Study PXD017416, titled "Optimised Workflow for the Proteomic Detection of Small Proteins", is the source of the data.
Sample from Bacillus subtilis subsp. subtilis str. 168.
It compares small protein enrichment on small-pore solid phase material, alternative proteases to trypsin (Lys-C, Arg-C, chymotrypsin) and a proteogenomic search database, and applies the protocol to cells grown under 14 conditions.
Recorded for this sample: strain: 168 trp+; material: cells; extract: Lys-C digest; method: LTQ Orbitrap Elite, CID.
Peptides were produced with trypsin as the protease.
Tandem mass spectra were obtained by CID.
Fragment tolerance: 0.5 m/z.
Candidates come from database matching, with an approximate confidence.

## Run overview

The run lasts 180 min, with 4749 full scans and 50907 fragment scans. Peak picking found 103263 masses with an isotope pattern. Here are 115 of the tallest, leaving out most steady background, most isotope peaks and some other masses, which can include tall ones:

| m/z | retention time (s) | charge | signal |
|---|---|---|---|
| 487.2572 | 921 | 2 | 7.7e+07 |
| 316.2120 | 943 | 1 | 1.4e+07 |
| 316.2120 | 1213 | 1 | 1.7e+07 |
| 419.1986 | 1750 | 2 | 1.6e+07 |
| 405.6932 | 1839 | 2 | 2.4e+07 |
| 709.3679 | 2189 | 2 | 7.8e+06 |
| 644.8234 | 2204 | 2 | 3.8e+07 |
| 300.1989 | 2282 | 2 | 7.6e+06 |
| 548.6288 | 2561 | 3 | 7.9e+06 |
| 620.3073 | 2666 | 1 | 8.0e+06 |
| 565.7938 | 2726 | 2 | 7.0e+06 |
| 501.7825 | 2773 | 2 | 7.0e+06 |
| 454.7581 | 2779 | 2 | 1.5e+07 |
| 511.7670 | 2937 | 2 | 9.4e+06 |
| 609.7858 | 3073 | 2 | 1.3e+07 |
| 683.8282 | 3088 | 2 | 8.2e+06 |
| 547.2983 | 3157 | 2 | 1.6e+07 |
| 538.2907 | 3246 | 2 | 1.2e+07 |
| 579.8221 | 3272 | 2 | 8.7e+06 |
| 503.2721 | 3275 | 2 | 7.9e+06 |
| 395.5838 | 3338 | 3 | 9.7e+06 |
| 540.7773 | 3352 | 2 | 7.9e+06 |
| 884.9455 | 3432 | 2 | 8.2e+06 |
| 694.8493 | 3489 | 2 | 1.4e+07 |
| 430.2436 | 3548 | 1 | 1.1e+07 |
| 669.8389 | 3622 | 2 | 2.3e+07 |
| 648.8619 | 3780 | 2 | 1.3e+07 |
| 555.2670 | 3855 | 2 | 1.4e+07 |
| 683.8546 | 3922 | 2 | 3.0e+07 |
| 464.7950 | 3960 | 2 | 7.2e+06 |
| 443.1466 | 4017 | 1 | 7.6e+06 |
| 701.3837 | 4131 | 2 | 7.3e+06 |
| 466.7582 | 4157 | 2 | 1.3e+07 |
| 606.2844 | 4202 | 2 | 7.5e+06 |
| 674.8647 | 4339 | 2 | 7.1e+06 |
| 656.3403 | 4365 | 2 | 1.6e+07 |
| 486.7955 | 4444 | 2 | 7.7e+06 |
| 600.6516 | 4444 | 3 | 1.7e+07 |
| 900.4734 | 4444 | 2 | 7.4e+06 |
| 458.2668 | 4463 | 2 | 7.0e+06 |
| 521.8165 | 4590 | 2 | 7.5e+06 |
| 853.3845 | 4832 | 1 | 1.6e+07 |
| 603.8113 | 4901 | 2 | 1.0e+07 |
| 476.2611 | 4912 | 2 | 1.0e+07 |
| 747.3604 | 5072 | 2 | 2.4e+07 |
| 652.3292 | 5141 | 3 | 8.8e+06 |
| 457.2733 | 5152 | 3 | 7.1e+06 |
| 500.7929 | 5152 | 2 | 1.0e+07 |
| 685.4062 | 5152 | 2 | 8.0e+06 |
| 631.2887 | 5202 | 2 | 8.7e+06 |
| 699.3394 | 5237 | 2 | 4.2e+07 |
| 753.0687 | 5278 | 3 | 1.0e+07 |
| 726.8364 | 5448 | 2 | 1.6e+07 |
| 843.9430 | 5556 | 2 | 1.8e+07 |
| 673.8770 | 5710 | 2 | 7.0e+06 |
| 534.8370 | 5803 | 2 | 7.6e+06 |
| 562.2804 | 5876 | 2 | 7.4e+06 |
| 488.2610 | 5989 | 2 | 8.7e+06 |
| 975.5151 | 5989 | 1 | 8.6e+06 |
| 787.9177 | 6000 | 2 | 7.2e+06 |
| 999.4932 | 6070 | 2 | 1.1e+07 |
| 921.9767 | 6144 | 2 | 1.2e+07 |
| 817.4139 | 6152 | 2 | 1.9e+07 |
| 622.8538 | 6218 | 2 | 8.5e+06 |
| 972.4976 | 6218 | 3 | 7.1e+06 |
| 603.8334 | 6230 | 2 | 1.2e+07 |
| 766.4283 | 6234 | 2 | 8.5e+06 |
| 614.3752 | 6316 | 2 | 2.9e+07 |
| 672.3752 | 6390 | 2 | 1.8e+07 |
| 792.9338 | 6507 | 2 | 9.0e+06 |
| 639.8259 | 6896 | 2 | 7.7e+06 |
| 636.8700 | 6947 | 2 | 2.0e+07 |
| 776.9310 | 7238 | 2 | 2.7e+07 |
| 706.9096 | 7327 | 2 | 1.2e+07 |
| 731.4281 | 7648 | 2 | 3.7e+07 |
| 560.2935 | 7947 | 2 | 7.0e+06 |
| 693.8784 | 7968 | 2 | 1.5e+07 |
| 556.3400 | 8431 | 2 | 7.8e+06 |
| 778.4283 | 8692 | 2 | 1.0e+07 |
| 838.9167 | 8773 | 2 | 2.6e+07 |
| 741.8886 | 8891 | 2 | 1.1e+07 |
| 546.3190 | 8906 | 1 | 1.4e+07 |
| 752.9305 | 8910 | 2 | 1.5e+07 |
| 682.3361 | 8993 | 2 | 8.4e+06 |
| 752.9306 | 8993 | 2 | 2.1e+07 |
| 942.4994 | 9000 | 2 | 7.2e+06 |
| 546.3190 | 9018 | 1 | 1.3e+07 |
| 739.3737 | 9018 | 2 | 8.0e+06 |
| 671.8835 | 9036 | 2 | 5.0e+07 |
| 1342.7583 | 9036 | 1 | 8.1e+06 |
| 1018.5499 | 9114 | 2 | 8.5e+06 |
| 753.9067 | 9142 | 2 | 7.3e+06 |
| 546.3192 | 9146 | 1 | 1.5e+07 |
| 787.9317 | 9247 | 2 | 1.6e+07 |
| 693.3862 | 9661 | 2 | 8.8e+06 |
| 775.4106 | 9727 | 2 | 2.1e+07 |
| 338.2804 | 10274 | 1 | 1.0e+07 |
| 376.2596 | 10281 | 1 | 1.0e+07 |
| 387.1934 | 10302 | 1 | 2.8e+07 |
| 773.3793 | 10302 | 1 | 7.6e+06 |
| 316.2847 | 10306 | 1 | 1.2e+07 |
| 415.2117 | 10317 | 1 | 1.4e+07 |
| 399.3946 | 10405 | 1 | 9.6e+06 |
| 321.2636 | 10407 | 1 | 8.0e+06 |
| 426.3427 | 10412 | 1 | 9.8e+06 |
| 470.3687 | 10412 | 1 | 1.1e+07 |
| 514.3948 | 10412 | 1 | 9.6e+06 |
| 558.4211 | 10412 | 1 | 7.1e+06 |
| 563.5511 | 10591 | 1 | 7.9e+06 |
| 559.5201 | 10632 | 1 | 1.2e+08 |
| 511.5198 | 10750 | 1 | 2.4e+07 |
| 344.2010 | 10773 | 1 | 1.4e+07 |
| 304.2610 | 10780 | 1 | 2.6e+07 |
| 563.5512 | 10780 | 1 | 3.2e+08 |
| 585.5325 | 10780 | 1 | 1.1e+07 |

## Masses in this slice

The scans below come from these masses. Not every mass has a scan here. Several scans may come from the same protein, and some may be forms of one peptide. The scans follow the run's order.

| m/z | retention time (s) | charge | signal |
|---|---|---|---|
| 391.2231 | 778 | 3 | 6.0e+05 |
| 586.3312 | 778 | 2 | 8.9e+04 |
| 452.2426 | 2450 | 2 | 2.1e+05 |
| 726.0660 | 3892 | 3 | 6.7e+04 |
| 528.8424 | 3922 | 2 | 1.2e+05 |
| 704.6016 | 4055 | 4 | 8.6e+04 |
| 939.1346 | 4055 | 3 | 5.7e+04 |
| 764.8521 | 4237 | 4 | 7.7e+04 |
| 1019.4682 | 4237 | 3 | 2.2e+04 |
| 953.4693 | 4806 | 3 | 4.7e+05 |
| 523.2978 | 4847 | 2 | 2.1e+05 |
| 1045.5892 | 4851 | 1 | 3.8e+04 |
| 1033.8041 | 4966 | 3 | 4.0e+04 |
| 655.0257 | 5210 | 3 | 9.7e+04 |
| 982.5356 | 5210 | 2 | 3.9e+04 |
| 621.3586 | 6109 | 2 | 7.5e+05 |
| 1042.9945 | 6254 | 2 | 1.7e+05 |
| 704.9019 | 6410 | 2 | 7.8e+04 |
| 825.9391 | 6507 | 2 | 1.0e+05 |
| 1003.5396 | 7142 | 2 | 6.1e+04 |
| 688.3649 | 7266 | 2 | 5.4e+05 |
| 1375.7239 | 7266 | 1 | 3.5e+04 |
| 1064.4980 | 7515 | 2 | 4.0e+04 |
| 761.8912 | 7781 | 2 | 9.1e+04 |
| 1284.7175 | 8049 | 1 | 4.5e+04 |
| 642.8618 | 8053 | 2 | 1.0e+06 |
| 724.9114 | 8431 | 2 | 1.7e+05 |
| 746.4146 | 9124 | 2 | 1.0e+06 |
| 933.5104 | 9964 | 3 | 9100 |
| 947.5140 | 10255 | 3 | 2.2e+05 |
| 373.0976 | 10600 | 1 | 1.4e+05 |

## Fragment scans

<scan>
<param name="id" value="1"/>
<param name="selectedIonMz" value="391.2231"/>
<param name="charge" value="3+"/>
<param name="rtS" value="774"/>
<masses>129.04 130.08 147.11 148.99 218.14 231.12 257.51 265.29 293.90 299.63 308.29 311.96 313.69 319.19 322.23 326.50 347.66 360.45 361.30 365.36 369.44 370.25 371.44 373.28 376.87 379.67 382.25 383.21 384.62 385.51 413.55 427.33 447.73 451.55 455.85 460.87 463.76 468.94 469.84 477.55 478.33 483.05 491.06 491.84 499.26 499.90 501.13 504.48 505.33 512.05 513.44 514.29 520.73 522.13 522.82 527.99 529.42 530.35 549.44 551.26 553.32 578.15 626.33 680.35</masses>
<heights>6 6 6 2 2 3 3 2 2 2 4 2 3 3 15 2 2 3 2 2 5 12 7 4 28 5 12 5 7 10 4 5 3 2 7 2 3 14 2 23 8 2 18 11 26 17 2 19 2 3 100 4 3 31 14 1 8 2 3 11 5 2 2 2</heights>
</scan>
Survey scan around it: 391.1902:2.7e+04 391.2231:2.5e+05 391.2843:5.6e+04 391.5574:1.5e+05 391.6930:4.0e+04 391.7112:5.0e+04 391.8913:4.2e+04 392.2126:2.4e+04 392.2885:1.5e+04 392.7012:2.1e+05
Hits:
1. (carb)-ARSREPITAK - high
Source protein: Ribose-phosphate pyrophosphokinase (prs, P14193)
Peak identities:
y1: 147.11
y2: 218.14
y3: 319.19
b5++: 322.23
b7++: 427.33
b9++: 513.44
b8-H2O++: 468.94
b9-H2O++: 504.48
y5 or y9++: 529.42
p-H2O+++: 385.51

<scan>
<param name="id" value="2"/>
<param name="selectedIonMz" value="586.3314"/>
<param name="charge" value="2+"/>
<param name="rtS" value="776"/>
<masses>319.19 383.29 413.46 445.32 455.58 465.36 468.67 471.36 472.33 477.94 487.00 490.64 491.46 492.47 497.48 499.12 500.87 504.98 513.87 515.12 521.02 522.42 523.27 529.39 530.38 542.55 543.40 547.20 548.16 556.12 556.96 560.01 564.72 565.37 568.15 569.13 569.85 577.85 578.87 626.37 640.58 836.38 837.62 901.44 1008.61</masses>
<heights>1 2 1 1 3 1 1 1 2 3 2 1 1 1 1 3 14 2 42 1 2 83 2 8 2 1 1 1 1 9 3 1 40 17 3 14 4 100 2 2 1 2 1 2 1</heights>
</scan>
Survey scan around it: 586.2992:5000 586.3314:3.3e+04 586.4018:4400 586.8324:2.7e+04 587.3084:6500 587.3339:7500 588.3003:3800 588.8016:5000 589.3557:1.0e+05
Hits:
1. (carb)-ARSREPITAK - moderate
Source protein: Ribose-phosphate pyrophosphokinase (prs, P14193), if the peptide is right
Peak identities:
b8++: 477.94

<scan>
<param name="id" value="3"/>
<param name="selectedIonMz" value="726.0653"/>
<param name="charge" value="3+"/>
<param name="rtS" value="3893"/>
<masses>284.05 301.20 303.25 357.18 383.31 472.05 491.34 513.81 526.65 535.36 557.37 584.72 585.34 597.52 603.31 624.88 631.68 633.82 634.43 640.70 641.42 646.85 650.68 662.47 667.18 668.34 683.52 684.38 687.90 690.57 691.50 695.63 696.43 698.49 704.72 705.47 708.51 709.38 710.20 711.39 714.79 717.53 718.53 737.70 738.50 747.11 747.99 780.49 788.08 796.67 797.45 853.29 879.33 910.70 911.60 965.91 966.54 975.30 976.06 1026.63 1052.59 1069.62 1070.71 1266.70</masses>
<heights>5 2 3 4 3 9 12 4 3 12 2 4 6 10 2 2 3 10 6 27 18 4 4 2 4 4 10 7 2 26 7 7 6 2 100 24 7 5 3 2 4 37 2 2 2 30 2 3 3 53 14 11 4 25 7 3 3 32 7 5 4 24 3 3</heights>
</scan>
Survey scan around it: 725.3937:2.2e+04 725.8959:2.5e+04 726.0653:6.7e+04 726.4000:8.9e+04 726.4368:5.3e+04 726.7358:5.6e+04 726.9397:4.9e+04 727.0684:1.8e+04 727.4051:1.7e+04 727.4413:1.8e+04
Hits:
1. NLEDIVIVSPDHGGVTRARK - very high
Source protein: Ribose-phosphate pyrophosphokinase (prs, P14193)
Peak identities:
y2: 303.25
y9++: 491.34
y11++: 597.52
y12++: 640.70
y13++: 690.57
y14++: 747.11
y15++: 796.67
y16++: 853.29
y17++: 910.70
y18++: 975.30
b3: 357.18
b4: 472.05
b5: 585.34
b7-NH3: 780.49

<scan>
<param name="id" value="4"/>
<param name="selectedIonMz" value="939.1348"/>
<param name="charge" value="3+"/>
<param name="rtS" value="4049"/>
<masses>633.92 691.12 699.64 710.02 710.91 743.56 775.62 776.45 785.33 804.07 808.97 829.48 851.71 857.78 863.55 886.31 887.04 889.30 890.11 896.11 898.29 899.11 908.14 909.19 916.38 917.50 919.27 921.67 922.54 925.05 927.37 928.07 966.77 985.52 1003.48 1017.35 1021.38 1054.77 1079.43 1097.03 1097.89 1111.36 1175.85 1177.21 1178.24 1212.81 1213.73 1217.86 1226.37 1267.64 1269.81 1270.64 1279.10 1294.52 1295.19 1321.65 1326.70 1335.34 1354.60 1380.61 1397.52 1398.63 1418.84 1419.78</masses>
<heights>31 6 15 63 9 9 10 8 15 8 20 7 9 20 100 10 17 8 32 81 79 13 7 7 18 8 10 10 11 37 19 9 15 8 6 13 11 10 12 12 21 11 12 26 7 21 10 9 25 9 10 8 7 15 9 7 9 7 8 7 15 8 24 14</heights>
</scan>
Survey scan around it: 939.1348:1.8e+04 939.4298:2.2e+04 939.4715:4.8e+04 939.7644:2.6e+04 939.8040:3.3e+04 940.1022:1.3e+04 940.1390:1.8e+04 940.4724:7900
Hits:
1. EVYAC(cam)C(cam)THPVLSGPAVERINNSTIK - very high
Source protein: Ribose-phosphate pyrophosphokinase (prs, P14193)
Peak identities:
y14++: 743.56
y17++: 898.29
y18++: 966.77
y19++: 1017.35
y20++: 1097.03
y21++: 1177.21
y21+++: 785.33
y22++: 1212.81
y22+++: 808.97
y23++: 1294.52
y23+++: 863.55
y24+++: 896.11
b8: 1021.38
b23++: 1279.10
y13-H2O++: 691.12
b8-H2O: 1003.48
b23-H2O++: 1269.81

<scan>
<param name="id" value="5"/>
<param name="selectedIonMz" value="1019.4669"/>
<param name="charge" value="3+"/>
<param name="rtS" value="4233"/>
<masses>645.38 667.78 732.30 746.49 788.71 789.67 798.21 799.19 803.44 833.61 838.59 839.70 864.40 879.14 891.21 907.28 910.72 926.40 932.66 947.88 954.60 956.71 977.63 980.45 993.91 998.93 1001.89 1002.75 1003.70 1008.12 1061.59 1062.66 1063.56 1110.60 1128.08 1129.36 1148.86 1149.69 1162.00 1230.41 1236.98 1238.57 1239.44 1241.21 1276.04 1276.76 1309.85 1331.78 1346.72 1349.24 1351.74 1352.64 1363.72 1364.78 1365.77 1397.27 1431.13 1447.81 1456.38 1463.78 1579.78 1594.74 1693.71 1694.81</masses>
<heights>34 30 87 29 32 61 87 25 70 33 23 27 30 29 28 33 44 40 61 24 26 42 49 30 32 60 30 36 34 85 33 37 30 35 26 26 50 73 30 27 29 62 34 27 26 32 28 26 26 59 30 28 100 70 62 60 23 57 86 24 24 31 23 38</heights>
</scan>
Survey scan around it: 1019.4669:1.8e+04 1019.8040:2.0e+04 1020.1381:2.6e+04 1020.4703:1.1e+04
Hits:
1. TYGTGTHNDYQLQDVSQSEEGTHFTIK - very high
Source protein: UDP-N-acetylmuramoyl-tripeptide--D-alanyl-D-alanine ligase (murF, P96613)
Peak identities:
y5: 645.38
y6: 746.49
y7: 803.44
y8: 932.66
y9: 1061.59
y10: 1148.86
y11: 1276.76
y12: 1363.72
y13++: 732.30
y14++: 789.67
y23+++: 879.14
b10: 1110.60
b12: 1351.74
b14: 1594.74
b14++: 798.21
b15: 1693.71
b16++: 891.21
b18++: 998.93
y12-NH3: 1346.72
b15-H2O++: 838.59
b11 or y21++: 1238.57
b12 isotope: 1352.64
y12 isotope: 1364.78

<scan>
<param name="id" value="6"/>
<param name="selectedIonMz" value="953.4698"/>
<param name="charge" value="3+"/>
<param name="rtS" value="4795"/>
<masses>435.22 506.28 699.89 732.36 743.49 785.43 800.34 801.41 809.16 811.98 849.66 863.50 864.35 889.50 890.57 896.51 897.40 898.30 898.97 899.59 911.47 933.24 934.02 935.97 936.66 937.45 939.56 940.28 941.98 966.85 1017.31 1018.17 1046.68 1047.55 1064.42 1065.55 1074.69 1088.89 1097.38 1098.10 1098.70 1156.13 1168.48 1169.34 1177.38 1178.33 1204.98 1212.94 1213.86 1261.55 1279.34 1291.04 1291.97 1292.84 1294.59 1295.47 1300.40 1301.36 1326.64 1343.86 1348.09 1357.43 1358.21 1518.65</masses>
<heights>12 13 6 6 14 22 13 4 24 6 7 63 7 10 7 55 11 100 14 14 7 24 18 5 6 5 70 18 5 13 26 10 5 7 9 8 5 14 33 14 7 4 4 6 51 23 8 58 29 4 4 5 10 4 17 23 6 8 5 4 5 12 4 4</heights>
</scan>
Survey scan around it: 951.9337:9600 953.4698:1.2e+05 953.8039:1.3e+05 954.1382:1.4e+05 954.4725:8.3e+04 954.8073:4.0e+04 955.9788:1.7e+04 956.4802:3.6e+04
Compared with scan 4, this peptide measures about 43.00 Da heavier. Recurring here: that scan's y19++, y20++, y21++, y21+++, y22++, y23++, y23+++ and y24+++. Shifted by that mass, divided by the ion's charge: that scan's b8 to 1064.42, b23++ to 1300.40.
Hits:
1. (carb)-EVYAC(cam)C(cam)THPVLSGPAVERINNSTIK - high
Source protein: Ribose-phosphate pyrophosphokinase (prs, P14193)
Peak identities:
y9: 1074.69
y13++: 699.89
y14++: 743.49
y15++: 800.34
y16++: 849.66
y17++: 898.30
y18++: 966.85
y19++: 1017.31
y20++: 1097.38
y21++: 1177.38
y21+++: 785.43
y22++: 1212.94
y23++: 1294.59
y23+++: 863.50
y24++: 1343.86
y24+++: 896.51
b3: 435.22
b4: 506.28
b8: 1064.42
b23++: 1300.40

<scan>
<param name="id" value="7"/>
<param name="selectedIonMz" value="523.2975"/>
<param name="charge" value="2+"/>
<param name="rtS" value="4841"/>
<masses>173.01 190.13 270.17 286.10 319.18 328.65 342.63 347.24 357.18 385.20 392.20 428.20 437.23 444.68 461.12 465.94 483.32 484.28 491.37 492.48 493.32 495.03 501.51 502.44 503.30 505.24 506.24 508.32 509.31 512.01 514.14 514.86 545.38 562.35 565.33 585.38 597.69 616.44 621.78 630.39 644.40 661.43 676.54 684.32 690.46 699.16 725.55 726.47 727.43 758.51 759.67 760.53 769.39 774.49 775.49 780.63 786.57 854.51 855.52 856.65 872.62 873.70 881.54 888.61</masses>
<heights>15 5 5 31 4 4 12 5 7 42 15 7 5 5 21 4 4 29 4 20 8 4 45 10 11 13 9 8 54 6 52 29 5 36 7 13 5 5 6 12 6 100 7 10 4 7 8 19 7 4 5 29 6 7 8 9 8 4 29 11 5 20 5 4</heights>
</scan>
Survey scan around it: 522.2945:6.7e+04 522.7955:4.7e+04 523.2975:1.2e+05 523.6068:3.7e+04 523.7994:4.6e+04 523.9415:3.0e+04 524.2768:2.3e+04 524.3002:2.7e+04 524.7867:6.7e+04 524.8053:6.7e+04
Hits:
1. (carb)-ELVVTNSIK - high
Source protein: Ribose-phosphate pyrophosphokinase (prs, P14193)
Peak identities:
y3: 347.24
y5: 562.35
y6: 661.43
y7: 760.53
y8: 873.70
b1: 173.01
b2: 286.10
b3: 385.20
b4: 484.28
b5: 585.38
y5-NH3: 545.38
y6-NH3: 644.40
y8-H2O: 855.52
b7-NH3: 769.39
b8-H2O: 881.54
a3: 357.18
p-H2O++: 514.14
y8-H2O isotope: 856.65

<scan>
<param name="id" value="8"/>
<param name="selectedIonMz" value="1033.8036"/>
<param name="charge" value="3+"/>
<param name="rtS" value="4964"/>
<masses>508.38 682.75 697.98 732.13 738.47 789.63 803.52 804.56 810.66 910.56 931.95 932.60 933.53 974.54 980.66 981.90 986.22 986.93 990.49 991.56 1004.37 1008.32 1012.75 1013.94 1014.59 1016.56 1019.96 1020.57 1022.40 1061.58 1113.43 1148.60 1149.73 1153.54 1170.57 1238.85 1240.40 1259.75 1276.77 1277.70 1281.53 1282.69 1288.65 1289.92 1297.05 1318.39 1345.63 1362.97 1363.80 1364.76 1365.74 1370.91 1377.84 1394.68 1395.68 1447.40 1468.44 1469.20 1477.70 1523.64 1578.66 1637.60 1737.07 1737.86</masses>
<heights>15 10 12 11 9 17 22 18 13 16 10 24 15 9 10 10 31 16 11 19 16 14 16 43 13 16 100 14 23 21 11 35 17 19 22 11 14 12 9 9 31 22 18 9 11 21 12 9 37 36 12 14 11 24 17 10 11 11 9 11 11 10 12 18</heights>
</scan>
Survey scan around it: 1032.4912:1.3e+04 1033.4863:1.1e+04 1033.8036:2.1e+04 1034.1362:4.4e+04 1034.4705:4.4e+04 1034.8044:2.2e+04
Compared with scan 5, this peptide measures about 43.01 Da heavier. Shared peaks include scan 5's y7, y8, y9, y10, y11, y12, y13++ and y14++. Shifted by that mass, divided by the ion's charge: scan 5's b10 to 1153.54, b12 to 1394.68, b18++ to 1019.96.
Hits:
1. (carb)-TYGTGTHNDYQLQDVSQSEEGTHFTIK - moderate
Source protein: UDP-N-acetylmuramoyl-tripeptide--D-alanyl-D-alanine ligase (murF, P96613), if the peptide is right
Peak identities:
y4: 508.38
y7: 803.52
y8: 932.60
y9: 1061.58
y10: 1148.60
y11: 1276.77
y12: 1363.80
y13++: 732.13
y14++: 789.63
y19++: 1113.43
y21++: 1238.85
y26+++: 986.22
b9: 990.49
b10: 1153.54
b11: 1281.53
b12: 1394.68
b12++: 697.98
b18++: 1019.96
b26-H2O++: 1468.44
y8 isotope: 933.53
y10 isotope: 1149.73
y11 isotope: 1277.70
b11 isotope: 1282.69
y12 isotope: 1364.76
b12 isotope: 1395.68

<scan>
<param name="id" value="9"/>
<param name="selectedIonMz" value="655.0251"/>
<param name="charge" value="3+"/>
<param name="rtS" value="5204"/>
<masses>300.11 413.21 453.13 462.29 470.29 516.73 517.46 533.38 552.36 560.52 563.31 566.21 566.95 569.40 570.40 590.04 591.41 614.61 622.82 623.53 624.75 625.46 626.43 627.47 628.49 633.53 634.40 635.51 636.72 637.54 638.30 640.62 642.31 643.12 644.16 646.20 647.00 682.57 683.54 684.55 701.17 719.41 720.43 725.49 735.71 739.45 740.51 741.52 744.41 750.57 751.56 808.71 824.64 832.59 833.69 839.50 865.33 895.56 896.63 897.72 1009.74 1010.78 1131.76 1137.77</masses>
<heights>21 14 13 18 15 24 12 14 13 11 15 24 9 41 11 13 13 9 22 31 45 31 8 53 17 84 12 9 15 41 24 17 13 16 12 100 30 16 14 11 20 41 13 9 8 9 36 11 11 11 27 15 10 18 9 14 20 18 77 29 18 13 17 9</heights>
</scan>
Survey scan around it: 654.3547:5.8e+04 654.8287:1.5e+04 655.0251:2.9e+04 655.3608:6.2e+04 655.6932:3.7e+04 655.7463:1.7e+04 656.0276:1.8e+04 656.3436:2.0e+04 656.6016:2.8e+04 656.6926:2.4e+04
Hits:
1. AYLQELGTRVIGVTGSNGK - very high
Source protein: UDP-N-acetylmuramoyl-tripeptide--D-alanyl-D-alanine ligase (murF, P96613)
Peak identities:
y5: 462.29
y6: 563.31
y8: 719.41
y9: 832.59
y13++: 623.53
y15++: 744.41
y16++: 808.71
y17++: 865.33
b9++: 516.73
b10: 1131.76
b11++: 622.82
b13++: 701.17
b14++: 751.56
y8 isotope: 720.43
y9 isotope: 833.69

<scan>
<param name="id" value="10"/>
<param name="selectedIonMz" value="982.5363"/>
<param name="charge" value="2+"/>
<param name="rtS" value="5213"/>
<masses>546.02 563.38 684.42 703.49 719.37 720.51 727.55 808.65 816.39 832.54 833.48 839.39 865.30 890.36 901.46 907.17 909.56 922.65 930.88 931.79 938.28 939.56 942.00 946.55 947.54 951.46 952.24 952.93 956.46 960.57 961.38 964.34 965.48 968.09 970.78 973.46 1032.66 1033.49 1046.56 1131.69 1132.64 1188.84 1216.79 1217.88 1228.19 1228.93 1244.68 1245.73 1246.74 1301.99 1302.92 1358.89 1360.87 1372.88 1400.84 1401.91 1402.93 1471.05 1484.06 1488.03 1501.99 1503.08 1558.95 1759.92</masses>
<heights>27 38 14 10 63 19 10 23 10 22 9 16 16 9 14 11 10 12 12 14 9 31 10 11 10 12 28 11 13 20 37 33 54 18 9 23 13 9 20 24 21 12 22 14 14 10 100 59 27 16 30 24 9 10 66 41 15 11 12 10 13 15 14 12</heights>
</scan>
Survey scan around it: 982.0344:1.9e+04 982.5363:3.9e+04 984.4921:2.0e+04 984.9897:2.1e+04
Hits:
1. AYLQELGTRVIGVTGSNGK with an M+1 precursor - very high
Source protein: UDP-N-acetylmuramoyl-tripeptide--D-alanyl-D-alanine ligase (murF, P96613)
Peak identities:
y6: 563.38
y8: 719.37
y9: 832.54
y12: 1188.84
y13: 1245.73
y14: 1358.89
y16++: 808.65
y17++: 865.30
y18++: 946.55
b9: 1032.66
b10: 1131.69
b11: 1244.68
b13: 1400.84
b14: 1501.99
b15: 1558.95
b17: 1759.92
a11: 1216.79
a13: 1372.88
y8 isotope: 720.51
y9 isotope: 833.48
b9 isotope: 1033.49
b10 isotope: 1132.64
y13 isotope: 1246.74
b13 isotope: 1401.91
b14 isotope: 1503.08

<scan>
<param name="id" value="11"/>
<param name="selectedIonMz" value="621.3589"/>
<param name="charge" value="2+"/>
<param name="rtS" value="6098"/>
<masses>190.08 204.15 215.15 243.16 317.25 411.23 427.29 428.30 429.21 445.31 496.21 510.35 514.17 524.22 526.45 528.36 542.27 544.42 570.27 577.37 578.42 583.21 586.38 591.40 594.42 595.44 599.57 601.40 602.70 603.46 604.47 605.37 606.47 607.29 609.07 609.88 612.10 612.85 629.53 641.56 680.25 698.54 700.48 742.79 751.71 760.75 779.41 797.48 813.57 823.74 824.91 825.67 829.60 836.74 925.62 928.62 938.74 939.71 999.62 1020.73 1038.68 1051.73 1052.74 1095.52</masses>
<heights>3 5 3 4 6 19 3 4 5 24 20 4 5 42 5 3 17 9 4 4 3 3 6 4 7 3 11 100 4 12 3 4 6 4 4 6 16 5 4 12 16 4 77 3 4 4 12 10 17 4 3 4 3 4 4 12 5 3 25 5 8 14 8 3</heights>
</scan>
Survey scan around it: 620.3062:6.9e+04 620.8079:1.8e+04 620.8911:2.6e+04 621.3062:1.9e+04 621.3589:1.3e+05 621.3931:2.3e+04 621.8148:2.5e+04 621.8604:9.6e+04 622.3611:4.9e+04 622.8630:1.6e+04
Hits:
1. EIADIVGVQLGK - very high
Source protein: Ribose-phosphate pyrophosphokinase (prs, P14193)
Peak identities:
y2: 204.15
y3: 317.25
y4: 445.31
y5: 544.42
y6: 601.40
y7: 700.48
y8: 813.57
y9: 928.62
y10: 999.62
b2: 243.16
b4: 429.21
b5: 542.27
b6: 641.56
b7: 698.54
b8: 797.48
b9: 925.62
b10: 1038.68
y4-H2O: 427.29
y4-NH3: 428.30
y5-H2O: 526.45
b4-H2O: 411.23
b5-H2O: 524.22
b7-H2O: 680.25
b8-H2O: 779.41
a2: 215.15

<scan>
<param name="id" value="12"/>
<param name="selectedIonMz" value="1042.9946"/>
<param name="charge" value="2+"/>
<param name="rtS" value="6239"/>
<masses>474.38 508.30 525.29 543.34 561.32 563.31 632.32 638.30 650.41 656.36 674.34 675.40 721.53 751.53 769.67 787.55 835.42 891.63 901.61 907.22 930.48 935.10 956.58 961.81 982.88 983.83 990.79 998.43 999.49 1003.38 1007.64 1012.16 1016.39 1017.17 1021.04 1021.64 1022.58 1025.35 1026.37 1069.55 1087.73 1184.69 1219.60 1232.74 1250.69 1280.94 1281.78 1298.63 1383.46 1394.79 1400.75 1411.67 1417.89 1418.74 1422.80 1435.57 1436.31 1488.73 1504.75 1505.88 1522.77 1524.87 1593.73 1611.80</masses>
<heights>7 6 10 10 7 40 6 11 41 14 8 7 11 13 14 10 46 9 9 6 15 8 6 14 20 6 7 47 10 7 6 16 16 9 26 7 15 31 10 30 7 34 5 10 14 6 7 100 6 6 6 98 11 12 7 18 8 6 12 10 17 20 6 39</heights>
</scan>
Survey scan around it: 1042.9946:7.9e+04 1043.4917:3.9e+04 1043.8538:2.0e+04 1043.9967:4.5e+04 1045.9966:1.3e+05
Hits:
1. TDSGLSIINDAYNASPTSMK - very high
Source protein: UDP-N-acetylmuramoyl-tripeptide--D-alanyl-D-alanine ligase (murF, P96613)
Peak identities:
y5: 563.31
y6: 650.41
y7: 721.53
y8: 835.42
y9: 998.43
y10: 1069.55
y11: 1184.69
y12: 1298.63
y13: 1411.67
y14: 1524.87
y15: 1611.80
y17++: 891.63
y18++: 935.10
b5: 474.38
b6: 561.32
b7: 674.34
b8: 787.55
b9: 901.61
b10: 1016.39
b11: 1087.73
b12: 1250.69
b14: 1435.57
b15: 1522.77
y6-H2O: 632.32
y13-NH3: 1394.79
y15-H2O: 1593.73
b6-H2O: 543.34
b7-H2O: 656.36
b14-NH3: 1418.74
b15-H2O: 1504.75
b15-H2O isotope: 1505.88

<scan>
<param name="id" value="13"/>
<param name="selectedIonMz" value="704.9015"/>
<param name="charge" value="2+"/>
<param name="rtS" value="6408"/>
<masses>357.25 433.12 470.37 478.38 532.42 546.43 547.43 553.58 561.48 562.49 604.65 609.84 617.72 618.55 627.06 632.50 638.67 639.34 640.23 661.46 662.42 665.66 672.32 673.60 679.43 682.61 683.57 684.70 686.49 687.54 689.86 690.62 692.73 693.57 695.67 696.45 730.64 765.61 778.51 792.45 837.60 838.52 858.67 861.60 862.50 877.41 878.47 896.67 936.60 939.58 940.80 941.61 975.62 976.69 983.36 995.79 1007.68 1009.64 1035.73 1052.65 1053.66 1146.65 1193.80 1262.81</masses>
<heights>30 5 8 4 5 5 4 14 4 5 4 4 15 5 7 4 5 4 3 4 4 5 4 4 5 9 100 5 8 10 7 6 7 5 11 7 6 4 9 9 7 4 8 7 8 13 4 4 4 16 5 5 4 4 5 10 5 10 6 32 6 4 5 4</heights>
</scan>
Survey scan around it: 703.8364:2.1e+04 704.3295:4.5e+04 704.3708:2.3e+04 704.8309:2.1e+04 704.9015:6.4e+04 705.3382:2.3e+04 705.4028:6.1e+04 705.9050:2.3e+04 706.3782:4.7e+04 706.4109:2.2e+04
Hits:
1. (carb)-LEQHQLFIPLK - high
Source protein: UDP-N-acetylmuramoyl-tripeptide--D-alanyl-D-alanine ligase (murF, P96613)
Peak identities:
y3: 357.25
y6: 730.64
y7: 858.67
y8: 995.79
y9++: 562.49
y10++: 627.06
b5: 679.43
b6: 792.45
b7: 939.58
b8: 1052.65
b10: 1262.81
b5-H2O: 661.46
b8 isotope: 1053.66

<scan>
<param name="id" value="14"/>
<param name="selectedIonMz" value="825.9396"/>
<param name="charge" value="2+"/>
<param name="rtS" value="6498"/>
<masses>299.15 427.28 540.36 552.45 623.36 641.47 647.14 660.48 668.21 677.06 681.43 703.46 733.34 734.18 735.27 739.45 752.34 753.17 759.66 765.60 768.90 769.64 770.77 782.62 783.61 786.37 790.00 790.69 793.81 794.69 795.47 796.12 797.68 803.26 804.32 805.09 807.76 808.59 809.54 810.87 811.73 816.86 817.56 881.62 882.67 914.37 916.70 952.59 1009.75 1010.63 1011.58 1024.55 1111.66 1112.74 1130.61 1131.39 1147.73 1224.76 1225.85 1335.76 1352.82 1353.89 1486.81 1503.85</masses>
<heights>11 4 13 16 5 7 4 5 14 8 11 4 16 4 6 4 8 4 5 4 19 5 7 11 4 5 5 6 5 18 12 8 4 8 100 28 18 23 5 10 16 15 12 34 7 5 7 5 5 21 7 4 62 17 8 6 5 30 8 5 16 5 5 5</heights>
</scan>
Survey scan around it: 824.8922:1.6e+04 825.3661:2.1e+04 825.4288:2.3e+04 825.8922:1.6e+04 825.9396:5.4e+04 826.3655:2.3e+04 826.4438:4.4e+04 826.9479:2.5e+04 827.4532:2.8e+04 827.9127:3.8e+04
Hits:
1. (carb)-AAIQLTESLEGYGKK - high
Source protein: UDP-N-acetylmuramoyl-tripeptide--D-alanyl-D-alanine ligase (murF, P96613)
Peak identities:
y5: 552.45
y6: 681.43
y7: 794.69
y8: 881.62
y9: 1010.63
y10: 1111.66
y11: 1224.76
y12: 1352.82
y12++: 677.06
y14++: 768.90
b3: 299.15
b4: 427.28
b5: 540.36
b6: 641.47
y12-NH3: 1335.76
b6-H2O: 623.36
b9-H2O: 952.59
b14-H2O: 1486.81
p-H2O++: 816.86
y8 isotope: 882.67
y9 isotope: 1011.58
y10 isotope: 1112.74
y11 isotope: 1225.85
y12 isotope: 1353.89

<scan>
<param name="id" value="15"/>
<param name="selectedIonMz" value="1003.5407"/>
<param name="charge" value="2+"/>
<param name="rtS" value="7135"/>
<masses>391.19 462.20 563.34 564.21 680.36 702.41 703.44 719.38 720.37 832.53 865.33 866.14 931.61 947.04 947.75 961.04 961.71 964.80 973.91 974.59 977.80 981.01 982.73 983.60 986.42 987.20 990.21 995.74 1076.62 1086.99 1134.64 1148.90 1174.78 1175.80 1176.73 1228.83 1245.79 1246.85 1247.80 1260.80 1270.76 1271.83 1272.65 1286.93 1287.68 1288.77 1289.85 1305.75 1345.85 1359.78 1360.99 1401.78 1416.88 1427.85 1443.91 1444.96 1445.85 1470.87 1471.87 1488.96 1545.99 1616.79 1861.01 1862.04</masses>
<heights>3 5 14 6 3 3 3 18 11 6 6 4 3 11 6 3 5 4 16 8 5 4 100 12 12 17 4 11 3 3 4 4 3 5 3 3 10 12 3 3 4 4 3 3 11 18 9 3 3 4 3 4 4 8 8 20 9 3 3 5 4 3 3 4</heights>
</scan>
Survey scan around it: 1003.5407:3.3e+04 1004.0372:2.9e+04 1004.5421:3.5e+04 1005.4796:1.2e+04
Against scan 9, the neutral mass is about 43.01 Da heavier. Shared peaks include that scan's y5, y6, y8 and y9. Moved by the same mass: that scan's b10 to 1174.78.
Hits:
1. (carb)-AYLQELGTRVIGVTGSNGK - moderate
Source protein: UDP-N-acetylmuramoyl-tripeptide--D-alanyl-D-alanine ligase (murF, P96613), if the peptide is right
Peak identities:
y5: 462.20
y6: 563.34
y8: 719.38
y9: 832.53
y10: 931.61
y13: 1245.79
b3: 391.19
b10: 1174.78
b11: 1287.68
b13: 1443.91
y8-NH3: 702.41
y15-NH3: 1470.87
b11-NH3: 1270.76
y6 isotope: 564.21
y8 isotope: 720.37
y15-NH3 isotope: 1471.87

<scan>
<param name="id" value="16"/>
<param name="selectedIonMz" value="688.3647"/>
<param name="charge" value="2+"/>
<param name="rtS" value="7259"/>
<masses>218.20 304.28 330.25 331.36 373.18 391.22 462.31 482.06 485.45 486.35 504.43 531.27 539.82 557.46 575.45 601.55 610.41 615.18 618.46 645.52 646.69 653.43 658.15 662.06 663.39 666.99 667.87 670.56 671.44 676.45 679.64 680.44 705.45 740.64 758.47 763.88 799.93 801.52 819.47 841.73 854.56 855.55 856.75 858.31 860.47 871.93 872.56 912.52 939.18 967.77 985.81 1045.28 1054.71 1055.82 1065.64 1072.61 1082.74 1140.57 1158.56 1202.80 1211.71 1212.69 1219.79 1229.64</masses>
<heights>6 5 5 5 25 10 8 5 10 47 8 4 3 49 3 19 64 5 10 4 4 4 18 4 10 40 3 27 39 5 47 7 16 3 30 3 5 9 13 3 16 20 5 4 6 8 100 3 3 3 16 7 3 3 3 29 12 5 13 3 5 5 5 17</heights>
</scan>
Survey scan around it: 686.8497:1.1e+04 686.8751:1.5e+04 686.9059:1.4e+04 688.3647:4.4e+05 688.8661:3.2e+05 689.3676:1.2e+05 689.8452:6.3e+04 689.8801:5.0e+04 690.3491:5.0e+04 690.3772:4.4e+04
Hits:
1. (carb)-IFSLNSNPELAK - high
Source protein: Ribose-phosphate pyrophosphokinase (prs, P14193)
Peak identities:
y2: 218.20
y3: 331.36
y5: 557.46
y6: 671.44
y7: 758.47
y8: 872.56
y10: 1072.61
y11: 1219.79
y11++: 610.41
b2: 304.28
b3: 391.22
b4: 504.43
b5: 618.46
b6: 705.45
b7: 819.47
b10: 1158.56
b11: 1229.64
y6-H2O: 653.43
y8-H2O: 854.56
y8-NH3: 855.55
y10-H2O: 1054.71
b3-H2O: 373.18
b4-H2O: 486.35
b7-H2O: 801.52
b10-H2O: 1140.57
b11-H2O: 1211.71
b11-NH3: 1212.69
y11-H2O++ or b5-NH3: 601.55
p-H2O++: 679.64

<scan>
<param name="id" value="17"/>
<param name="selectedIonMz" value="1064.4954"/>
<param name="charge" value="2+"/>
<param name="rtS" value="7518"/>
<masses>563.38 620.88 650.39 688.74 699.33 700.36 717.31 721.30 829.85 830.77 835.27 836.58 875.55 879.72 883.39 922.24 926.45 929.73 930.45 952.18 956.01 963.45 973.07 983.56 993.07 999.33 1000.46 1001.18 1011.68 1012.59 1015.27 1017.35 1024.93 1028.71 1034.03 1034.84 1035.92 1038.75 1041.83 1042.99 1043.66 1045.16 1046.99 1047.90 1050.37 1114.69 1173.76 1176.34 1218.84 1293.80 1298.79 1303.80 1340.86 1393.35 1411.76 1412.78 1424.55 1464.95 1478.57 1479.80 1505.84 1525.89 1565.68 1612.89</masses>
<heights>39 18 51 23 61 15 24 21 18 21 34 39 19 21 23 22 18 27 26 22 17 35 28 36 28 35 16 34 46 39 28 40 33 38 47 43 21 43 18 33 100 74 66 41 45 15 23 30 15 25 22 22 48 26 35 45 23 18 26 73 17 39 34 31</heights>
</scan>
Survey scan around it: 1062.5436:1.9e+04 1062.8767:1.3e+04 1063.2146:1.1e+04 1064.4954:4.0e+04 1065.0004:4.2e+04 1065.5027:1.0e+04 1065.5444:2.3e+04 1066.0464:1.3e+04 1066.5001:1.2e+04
Hits:
1. (carb)-TDSGLSIINDAYNASPTSMK - very low
Source protein: UDP-N-acetylmuramoyl-tripeptide--D-alanyl-D-alanine ligase (murF, P96613), if the peptide is right
Peak identities:
y5: 563.38
y6: 650.39
y7: 721.30
y8: 835.27
y12: 1298.79
y13: 1411.76
b7: 717.31
b12: 1293.80
b14: 1478.57
b15: 1565.68
b7-H2O: 699.33
b9-H2O: 926.45
b7-H2O isotope: 700.36

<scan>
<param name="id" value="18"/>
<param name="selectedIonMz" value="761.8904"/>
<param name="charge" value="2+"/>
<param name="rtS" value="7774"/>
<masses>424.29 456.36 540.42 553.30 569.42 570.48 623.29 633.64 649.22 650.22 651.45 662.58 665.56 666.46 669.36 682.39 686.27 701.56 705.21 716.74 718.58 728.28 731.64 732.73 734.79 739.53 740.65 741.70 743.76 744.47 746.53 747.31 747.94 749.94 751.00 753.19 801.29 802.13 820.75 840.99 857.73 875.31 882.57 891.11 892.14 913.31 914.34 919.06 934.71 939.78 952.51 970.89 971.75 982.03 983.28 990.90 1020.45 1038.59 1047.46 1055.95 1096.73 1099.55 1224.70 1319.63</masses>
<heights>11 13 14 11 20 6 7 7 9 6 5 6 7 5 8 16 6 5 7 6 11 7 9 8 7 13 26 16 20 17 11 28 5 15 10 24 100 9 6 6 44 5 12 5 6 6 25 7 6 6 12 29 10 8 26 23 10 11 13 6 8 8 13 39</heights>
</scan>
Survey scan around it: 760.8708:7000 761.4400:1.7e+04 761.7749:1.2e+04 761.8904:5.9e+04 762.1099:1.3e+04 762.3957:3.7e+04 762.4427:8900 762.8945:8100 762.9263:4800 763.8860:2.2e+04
Against scan 14, this peptide measures about 128.10 Da lighter. Shared peaks include that scan's b5. Moved by the same mass: that scan's y5 to 424.29 (y4 here), y6 to 553.30 (y5 here), y9 to 882.57 (y8 here), y11 to 1096.73 (y10 here), y12 to 1224.70 (y11 here).
Hits:
1. (carb)-AAIQLTESLEGYGK - high
Source protein: UDP-N-acetylmuramoyl-tripeptide--D-alanyl-D-alanine ligase (murF, P96613)
Peak identities:
y4: 424.29
y5: 553.30
y8: 882.57
y10: 1096.73
y11: 1224.70
y12++: 669.36
y13++: 705.21
b5: 540.42
b8: 857.73
b10: 1099.55
b12: 1319.63
b6-H2O: 623.29
b9-H2O: 952.51
p-H2O++: 753.19

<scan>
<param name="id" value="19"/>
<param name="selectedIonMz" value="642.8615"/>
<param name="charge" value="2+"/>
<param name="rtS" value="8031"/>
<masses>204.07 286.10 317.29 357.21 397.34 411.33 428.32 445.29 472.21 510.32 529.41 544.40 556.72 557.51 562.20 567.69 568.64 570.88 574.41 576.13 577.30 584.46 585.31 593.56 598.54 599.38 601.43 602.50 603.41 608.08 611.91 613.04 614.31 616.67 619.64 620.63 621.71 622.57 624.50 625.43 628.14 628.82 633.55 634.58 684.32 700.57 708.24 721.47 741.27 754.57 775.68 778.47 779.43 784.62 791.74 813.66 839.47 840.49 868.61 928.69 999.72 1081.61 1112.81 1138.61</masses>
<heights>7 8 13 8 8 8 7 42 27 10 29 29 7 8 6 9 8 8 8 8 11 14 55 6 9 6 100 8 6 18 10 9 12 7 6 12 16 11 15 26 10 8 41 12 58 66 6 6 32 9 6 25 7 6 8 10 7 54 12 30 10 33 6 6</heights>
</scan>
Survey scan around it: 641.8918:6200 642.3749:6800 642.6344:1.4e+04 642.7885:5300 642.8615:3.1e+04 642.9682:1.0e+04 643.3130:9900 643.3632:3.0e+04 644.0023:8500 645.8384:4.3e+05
Relative to scan 11, the neutral mass is about 43.01 Da heavier. Recurring here: scan 11's y3, y4, y5, y6, y7, y8, y9 and y10. Moved by the same mass: that scan's b2 to 286.10, b4 to 472.21, b5 to 585.31, b6 to 684.32, b7 to 741.27.
Hits:
1. (carb)-EIADIVGVQLGK - high
Source protein: Ribose-phosphate pyrophosphokinase (prs, P14193)
Peak identities:
y2: 204.07
y3: 317.29
y4: 445.29
y5: 544.40
y6: 601.43
y7: 700.57
y8: 813.66
y9: 928.69
y10: 999.72
y11: 1112.81
b2: 286.10
b3: 357.21
b4: 472.21
b5: 585.31
b6: 684.32
b7: 741.27
b8: 840.49
b10: 1081.61
b11: 1138.61
y4-NH3: 428.32
y6-NH3: 584.46
p-H2O++: 633.55
y6 isotope: 602.50

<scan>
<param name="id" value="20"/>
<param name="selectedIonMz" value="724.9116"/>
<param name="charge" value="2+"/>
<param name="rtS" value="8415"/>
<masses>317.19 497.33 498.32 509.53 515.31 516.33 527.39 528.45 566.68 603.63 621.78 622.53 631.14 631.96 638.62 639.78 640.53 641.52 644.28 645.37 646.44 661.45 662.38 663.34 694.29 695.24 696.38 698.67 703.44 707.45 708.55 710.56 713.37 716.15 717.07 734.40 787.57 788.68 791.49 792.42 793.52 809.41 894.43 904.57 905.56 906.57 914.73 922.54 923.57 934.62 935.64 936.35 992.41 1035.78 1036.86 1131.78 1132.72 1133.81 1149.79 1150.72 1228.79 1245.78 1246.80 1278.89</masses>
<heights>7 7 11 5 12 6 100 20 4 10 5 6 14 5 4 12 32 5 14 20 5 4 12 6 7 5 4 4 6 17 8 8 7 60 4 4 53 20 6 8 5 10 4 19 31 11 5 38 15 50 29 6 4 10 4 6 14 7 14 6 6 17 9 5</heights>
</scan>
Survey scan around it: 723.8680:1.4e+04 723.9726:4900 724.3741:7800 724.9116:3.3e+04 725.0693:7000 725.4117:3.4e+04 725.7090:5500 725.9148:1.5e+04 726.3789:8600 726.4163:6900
Hits:
1. GIENTFFIPILGK - very high
Source protein: UDP-N-acetylmuramoyl-tripeptide--D-alanyl-D-alanine ligase (murF, P96613)
Peak identities:
y3: 317.19
y5: 527.39
y6: 640.53
y7: 787.57
y8: 934.62
y9: 1035.78
y10: 1149.79
y11: 1278.89
y11++: 639.78
b5: 515.31
b6: 662.38
b7: 809.41
b8: 922.54
b11: 1245.78
y6-H2O: 622.53
y10-H2O: 1131.78
y11-H2O++: 631.14
b5-H2O: 497.33
b5-NH3: 498.32
b6-H2O: 644.28
b6-NH3: 645.37
b7-H2O: 791.49
b7-NH3: 792.42
b8-H2O: 904.57
b8-NH3: 905.56
b11-NH3: 1228.79
b10 or y10-NH3: 1132.72
p-H2O++: 716.15
y5 isotope: 528.45
y6 isotope: 641.52
b6-NH3 isotope: 646.44
b6 isotope: 663.34
y7 isotope: 788.68
b7-NH3 isotope: 793.52
b8-NH3 isotope: 906.57
b8 isotope: 923.57
y8 isotope: 935.64
y9 isotope: 1036.86
y10 isotope: 1150.72
b11 isotope: 1246.80

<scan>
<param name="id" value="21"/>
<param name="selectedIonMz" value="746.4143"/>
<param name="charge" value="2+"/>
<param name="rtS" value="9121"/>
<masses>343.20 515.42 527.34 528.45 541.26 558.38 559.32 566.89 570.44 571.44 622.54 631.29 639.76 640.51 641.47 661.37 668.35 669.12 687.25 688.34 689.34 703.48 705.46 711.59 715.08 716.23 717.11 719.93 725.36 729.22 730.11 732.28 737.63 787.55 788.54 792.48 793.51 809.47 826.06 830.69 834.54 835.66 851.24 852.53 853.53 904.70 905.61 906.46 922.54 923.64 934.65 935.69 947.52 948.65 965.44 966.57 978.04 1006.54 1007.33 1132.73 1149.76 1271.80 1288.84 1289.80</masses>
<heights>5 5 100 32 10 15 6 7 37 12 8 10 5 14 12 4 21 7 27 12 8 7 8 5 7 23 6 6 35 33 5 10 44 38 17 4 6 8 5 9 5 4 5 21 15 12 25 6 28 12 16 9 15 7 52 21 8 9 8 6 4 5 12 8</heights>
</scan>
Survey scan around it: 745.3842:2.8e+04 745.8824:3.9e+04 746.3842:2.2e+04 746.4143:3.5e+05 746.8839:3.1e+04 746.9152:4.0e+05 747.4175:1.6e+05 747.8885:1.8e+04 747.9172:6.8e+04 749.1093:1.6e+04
Compared with scan 20, this peptide measures about 43.01 Da heavier. Recurring here: scan 20's y5, y6, y7, y8 and y10. Moved by the same mass: that scan's b5 to 558.38, b6 to 705.46, b7 to 852.53, b8 to 965.44, b11 to 1288.84.
Hits:
1. (carb)-GIENTFFIPILGK - moderate
Source protein: UDP-N-acetylmuramoyl-tripeptide--D-alanyl-D-alanine ligase (murF, P96613), if the peptide is right
Peak identities:
y5: 527.34
y6: 640.51
y7: 787.55
y8: 934.65
y10: 1149.76
b3: 343.20
b5: 558.38
b6: 705.46
b7: 852.53
b8: 965.44
b11: 1288.84
y10-NH3: 1132.73
b5-NH3: 541.26
b6-H2O: 687.25
b7-H2O: 834.54
b8-H2O: 947.52
b11-NH3: 1271.80
p-H2O++: 737.63
y5 isotope: 528.45
b5 isotope: 559.32
y7 isotope: 788.54
y8 isotope: 935.69
b8 isotope: 966.57
b11 isotope: 1289.80

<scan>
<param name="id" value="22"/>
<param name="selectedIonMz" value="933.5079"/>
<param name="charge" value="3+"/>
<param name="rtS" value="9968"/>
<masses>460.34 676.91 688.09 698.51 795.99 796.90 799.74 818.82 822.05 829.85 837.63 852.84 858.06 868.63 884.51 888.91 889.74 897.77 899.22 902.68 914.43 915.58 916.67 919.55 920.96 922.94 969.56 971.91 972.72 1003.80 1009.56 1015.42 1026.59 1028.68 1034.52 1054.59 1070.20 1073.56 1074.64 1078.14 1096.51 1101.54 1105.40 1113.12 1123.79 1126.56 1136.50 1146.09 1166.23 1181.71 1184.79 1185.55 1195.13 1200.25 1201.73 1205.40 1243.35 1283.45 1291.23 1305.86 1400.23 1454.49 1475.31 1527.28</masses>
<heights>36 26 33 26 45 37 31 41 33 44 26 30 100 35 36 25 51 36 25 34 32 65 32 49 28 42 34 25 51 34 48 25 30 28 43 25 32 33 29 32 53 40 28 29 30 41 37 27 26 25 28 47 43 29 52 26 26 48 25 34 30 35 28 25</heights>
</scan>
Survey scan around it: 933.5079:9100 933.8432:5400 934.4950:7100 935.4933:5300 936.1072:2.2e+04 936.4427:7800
Hits:
1. TAILIDDIIDTAGTITLAANALVEN(deam)GAK - very low
Source protein: Ribose-phosphate pyrophosphokinase (prs, P14193), if the peptide is right
Peak identities:
y20++: 972.72
b11: 1184.79
b21++: 1034.52
b24++: 1205.40
b26++: 1291.23
b14-H2O++: 698.51

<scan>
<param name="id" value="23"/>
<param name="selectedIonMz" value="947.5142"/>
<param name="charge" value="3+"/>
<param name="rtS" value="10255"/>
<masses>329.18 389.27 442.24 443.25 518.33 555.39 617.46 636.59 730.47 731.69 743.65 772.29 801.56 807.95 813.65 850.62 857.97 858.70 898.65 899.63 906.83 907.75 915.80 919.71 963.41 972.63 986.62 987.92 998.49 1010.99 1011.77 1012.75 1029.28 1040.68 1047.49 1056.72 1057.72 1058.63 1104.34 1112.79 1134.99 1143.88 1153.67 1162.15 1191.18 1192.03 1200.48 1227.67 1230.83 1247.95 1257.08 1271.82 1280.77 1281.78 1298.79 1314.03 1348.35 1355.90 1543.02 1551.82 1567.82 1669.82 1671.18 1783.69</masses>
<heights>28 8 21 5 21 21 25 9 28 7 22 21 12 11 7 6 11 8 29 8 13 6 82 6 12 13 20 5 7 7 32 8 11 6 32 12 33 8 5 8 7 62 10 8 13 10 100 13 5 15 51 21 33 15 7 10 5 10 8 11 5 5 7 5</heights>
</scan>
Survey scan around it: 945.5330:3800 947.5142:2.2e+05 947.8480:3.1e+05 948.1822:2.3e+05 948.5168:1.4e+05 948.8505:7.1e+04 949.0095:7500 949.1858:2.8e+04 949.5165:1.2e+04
Hits:
1. (carb)-TAILIDDIIDTAGTITLAANALVENGAK - high
Source protein: Ribose-phosphate pyrophosphokinase (prs, P14193)
Peak identities:
y4: 389.27
y5: 518.33
y6: 617.46
y7: 730.47
y8: 801.56
y10: 986.62
y11: 1057.72
y13: 1271.82
y13++: 636.59
y15++: 743.65
y16: 1543.02
y16++: 772.29
y18++: 857.97
y23++: 1143.88
y24++: 1200.48
y25++: 1257.08
b3: 329.18
b4: 442.24
b5: 555.39
b8: 898.65
b11: 1227.67
b12: 1298.79
b13: 1355.90
b16: 1671.18
b22++: 1112.79
b23++: 1162.15
y11-NH3: 1040.68
y19-H2O++: 906.83
y24-H2O++: 1191.18
y25-H2O++: 1247.95
b12-H2O: 1280.77
b21-H2O++: 1047.49
y19++ or y9: 915.80
b9 or b20-H2O++: 1011.77
b4 isotope: 443.25
b8 isotope: 899.63
y11 isotope: 1058.63
b12-H2O isotope: 1281.78

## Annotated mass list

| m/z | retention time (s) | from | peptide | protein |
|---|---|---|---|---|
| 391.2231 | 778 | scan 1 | (carb)-ARSREPITAK | prs |
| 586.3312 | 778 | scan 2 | (carb)-ARSREPITAK (uncertain) | prs, if the peptide is right |
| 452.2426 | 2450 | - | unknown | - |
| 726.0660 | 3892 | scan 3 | NLEDIVIVSPDHGGVTRARK | prs |
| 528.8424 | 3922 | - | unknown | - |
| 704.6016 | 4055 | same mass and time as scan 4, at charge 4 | EVYAC(cam)C(cam)THPVLSGPAVERINNSTIK | prs |
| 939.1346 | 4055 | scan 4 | EVYAC(cam)C(cam)THPVLSGPAVERINNSTIK | prs |
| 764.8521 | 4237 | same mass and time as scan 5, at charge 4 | TYGTGTHNDYQLQDVSQSEEGTHFTIK | murF |
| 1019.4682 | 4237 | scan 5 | TYGTGTHNDYQLQDVSQSEEGTHFTIK | murF |
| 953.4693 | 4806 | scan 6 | (carb)-EVYAC(cam)C(cam)THPVLSGPAVERINNSTIK | prs |
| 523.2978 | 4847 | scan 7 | (carb)-ELVVTNSIK | prs |
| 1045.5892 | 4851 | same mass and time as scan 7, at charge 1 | (carb)-ELVVTNSIK | prs |
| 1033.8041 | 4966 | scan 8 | (carb)-TYGTGTHNDYQLQDVSQSEEGTHFTIK (uncertain) | murF, if the peptide is right |
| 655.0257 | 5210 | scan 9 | AYLQELGTRVIGVTGSNGK | murF |
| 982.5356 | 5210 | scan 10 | AYLQELGTRVIGVTGSNGK with an M+1 precursor | murF |
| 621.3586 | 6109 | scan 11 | EIADIVGVQLGK | prs |
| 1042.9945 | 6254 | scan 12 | TDSGLSIINDAYNASPTSMK | murF |
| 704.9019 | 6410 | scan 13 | (carb)-LEQHQLFIPLK | murF |
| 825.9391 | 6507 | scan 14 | (carb)-AAIQLTESLEGYGKK | murF |
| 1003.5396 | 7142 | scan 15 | (carb)-AYLQELGTRVIGVTGSNGK (uncertain) | murF, if the peptide is right |
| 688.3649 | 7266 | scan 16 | (carb)-IFSLNSNPELAK | prs |
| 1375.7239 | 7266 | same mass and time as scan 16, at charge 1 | (carb)-IFSLNSNPELAK | prs |
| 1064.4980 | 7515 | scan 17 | (carb)-TDSGLSIINDAYNASPTSMK (only a guess) | murF, if the peptide is right |
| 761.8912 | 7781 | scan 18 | (carb)-AAIQLTESLEGYGK | murF |
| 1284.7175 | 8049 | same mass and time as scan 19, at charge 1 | (carb)-EIADIVGVQLGK | prs |
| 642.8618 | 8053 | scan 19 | (carb)-EIADIVGVQLGK | prs |
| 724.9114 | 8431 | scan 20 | GIENTFFIPILGK | murF |
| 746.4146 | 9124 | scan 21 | (carb)-GIENTFFIPILGK (uncertain) | murF, if the peptide is right |
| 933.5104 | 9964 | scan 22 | TAILIDDIIDTAGTITLAANALVEN(deam)GAK (only a guess) | prs, if the peptide is right |
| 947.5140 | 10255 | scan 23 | (carb)-TAILIDDIIDTAGTITLAANALVENGAK | prs |
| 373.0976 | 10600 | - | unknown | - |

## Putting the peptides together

- Scans 1, 3, 4, 6, 7, 11, 16, 19 and 23: 7 peptides of Ribose-phosphate pyrophosphokinase (prs, P14193). These scans cover residues 12-35, 107-116, 165-184 and 219-280 of its 317 residues. Scans 2 and 22 may belong here too.
- Scans 5, 9, 10, 12, 13, 14, 18 and 20: 7 peptides of UDP-N-acetylmuramoyl-tripeptide--D-alanyl-D-alanine ligase (murF, P96613). These scans cover residues 37-47, 99-117, 240-279 and 321-355 of its 457 residues. Scans 8, 15, 17 and 21 may belong here too.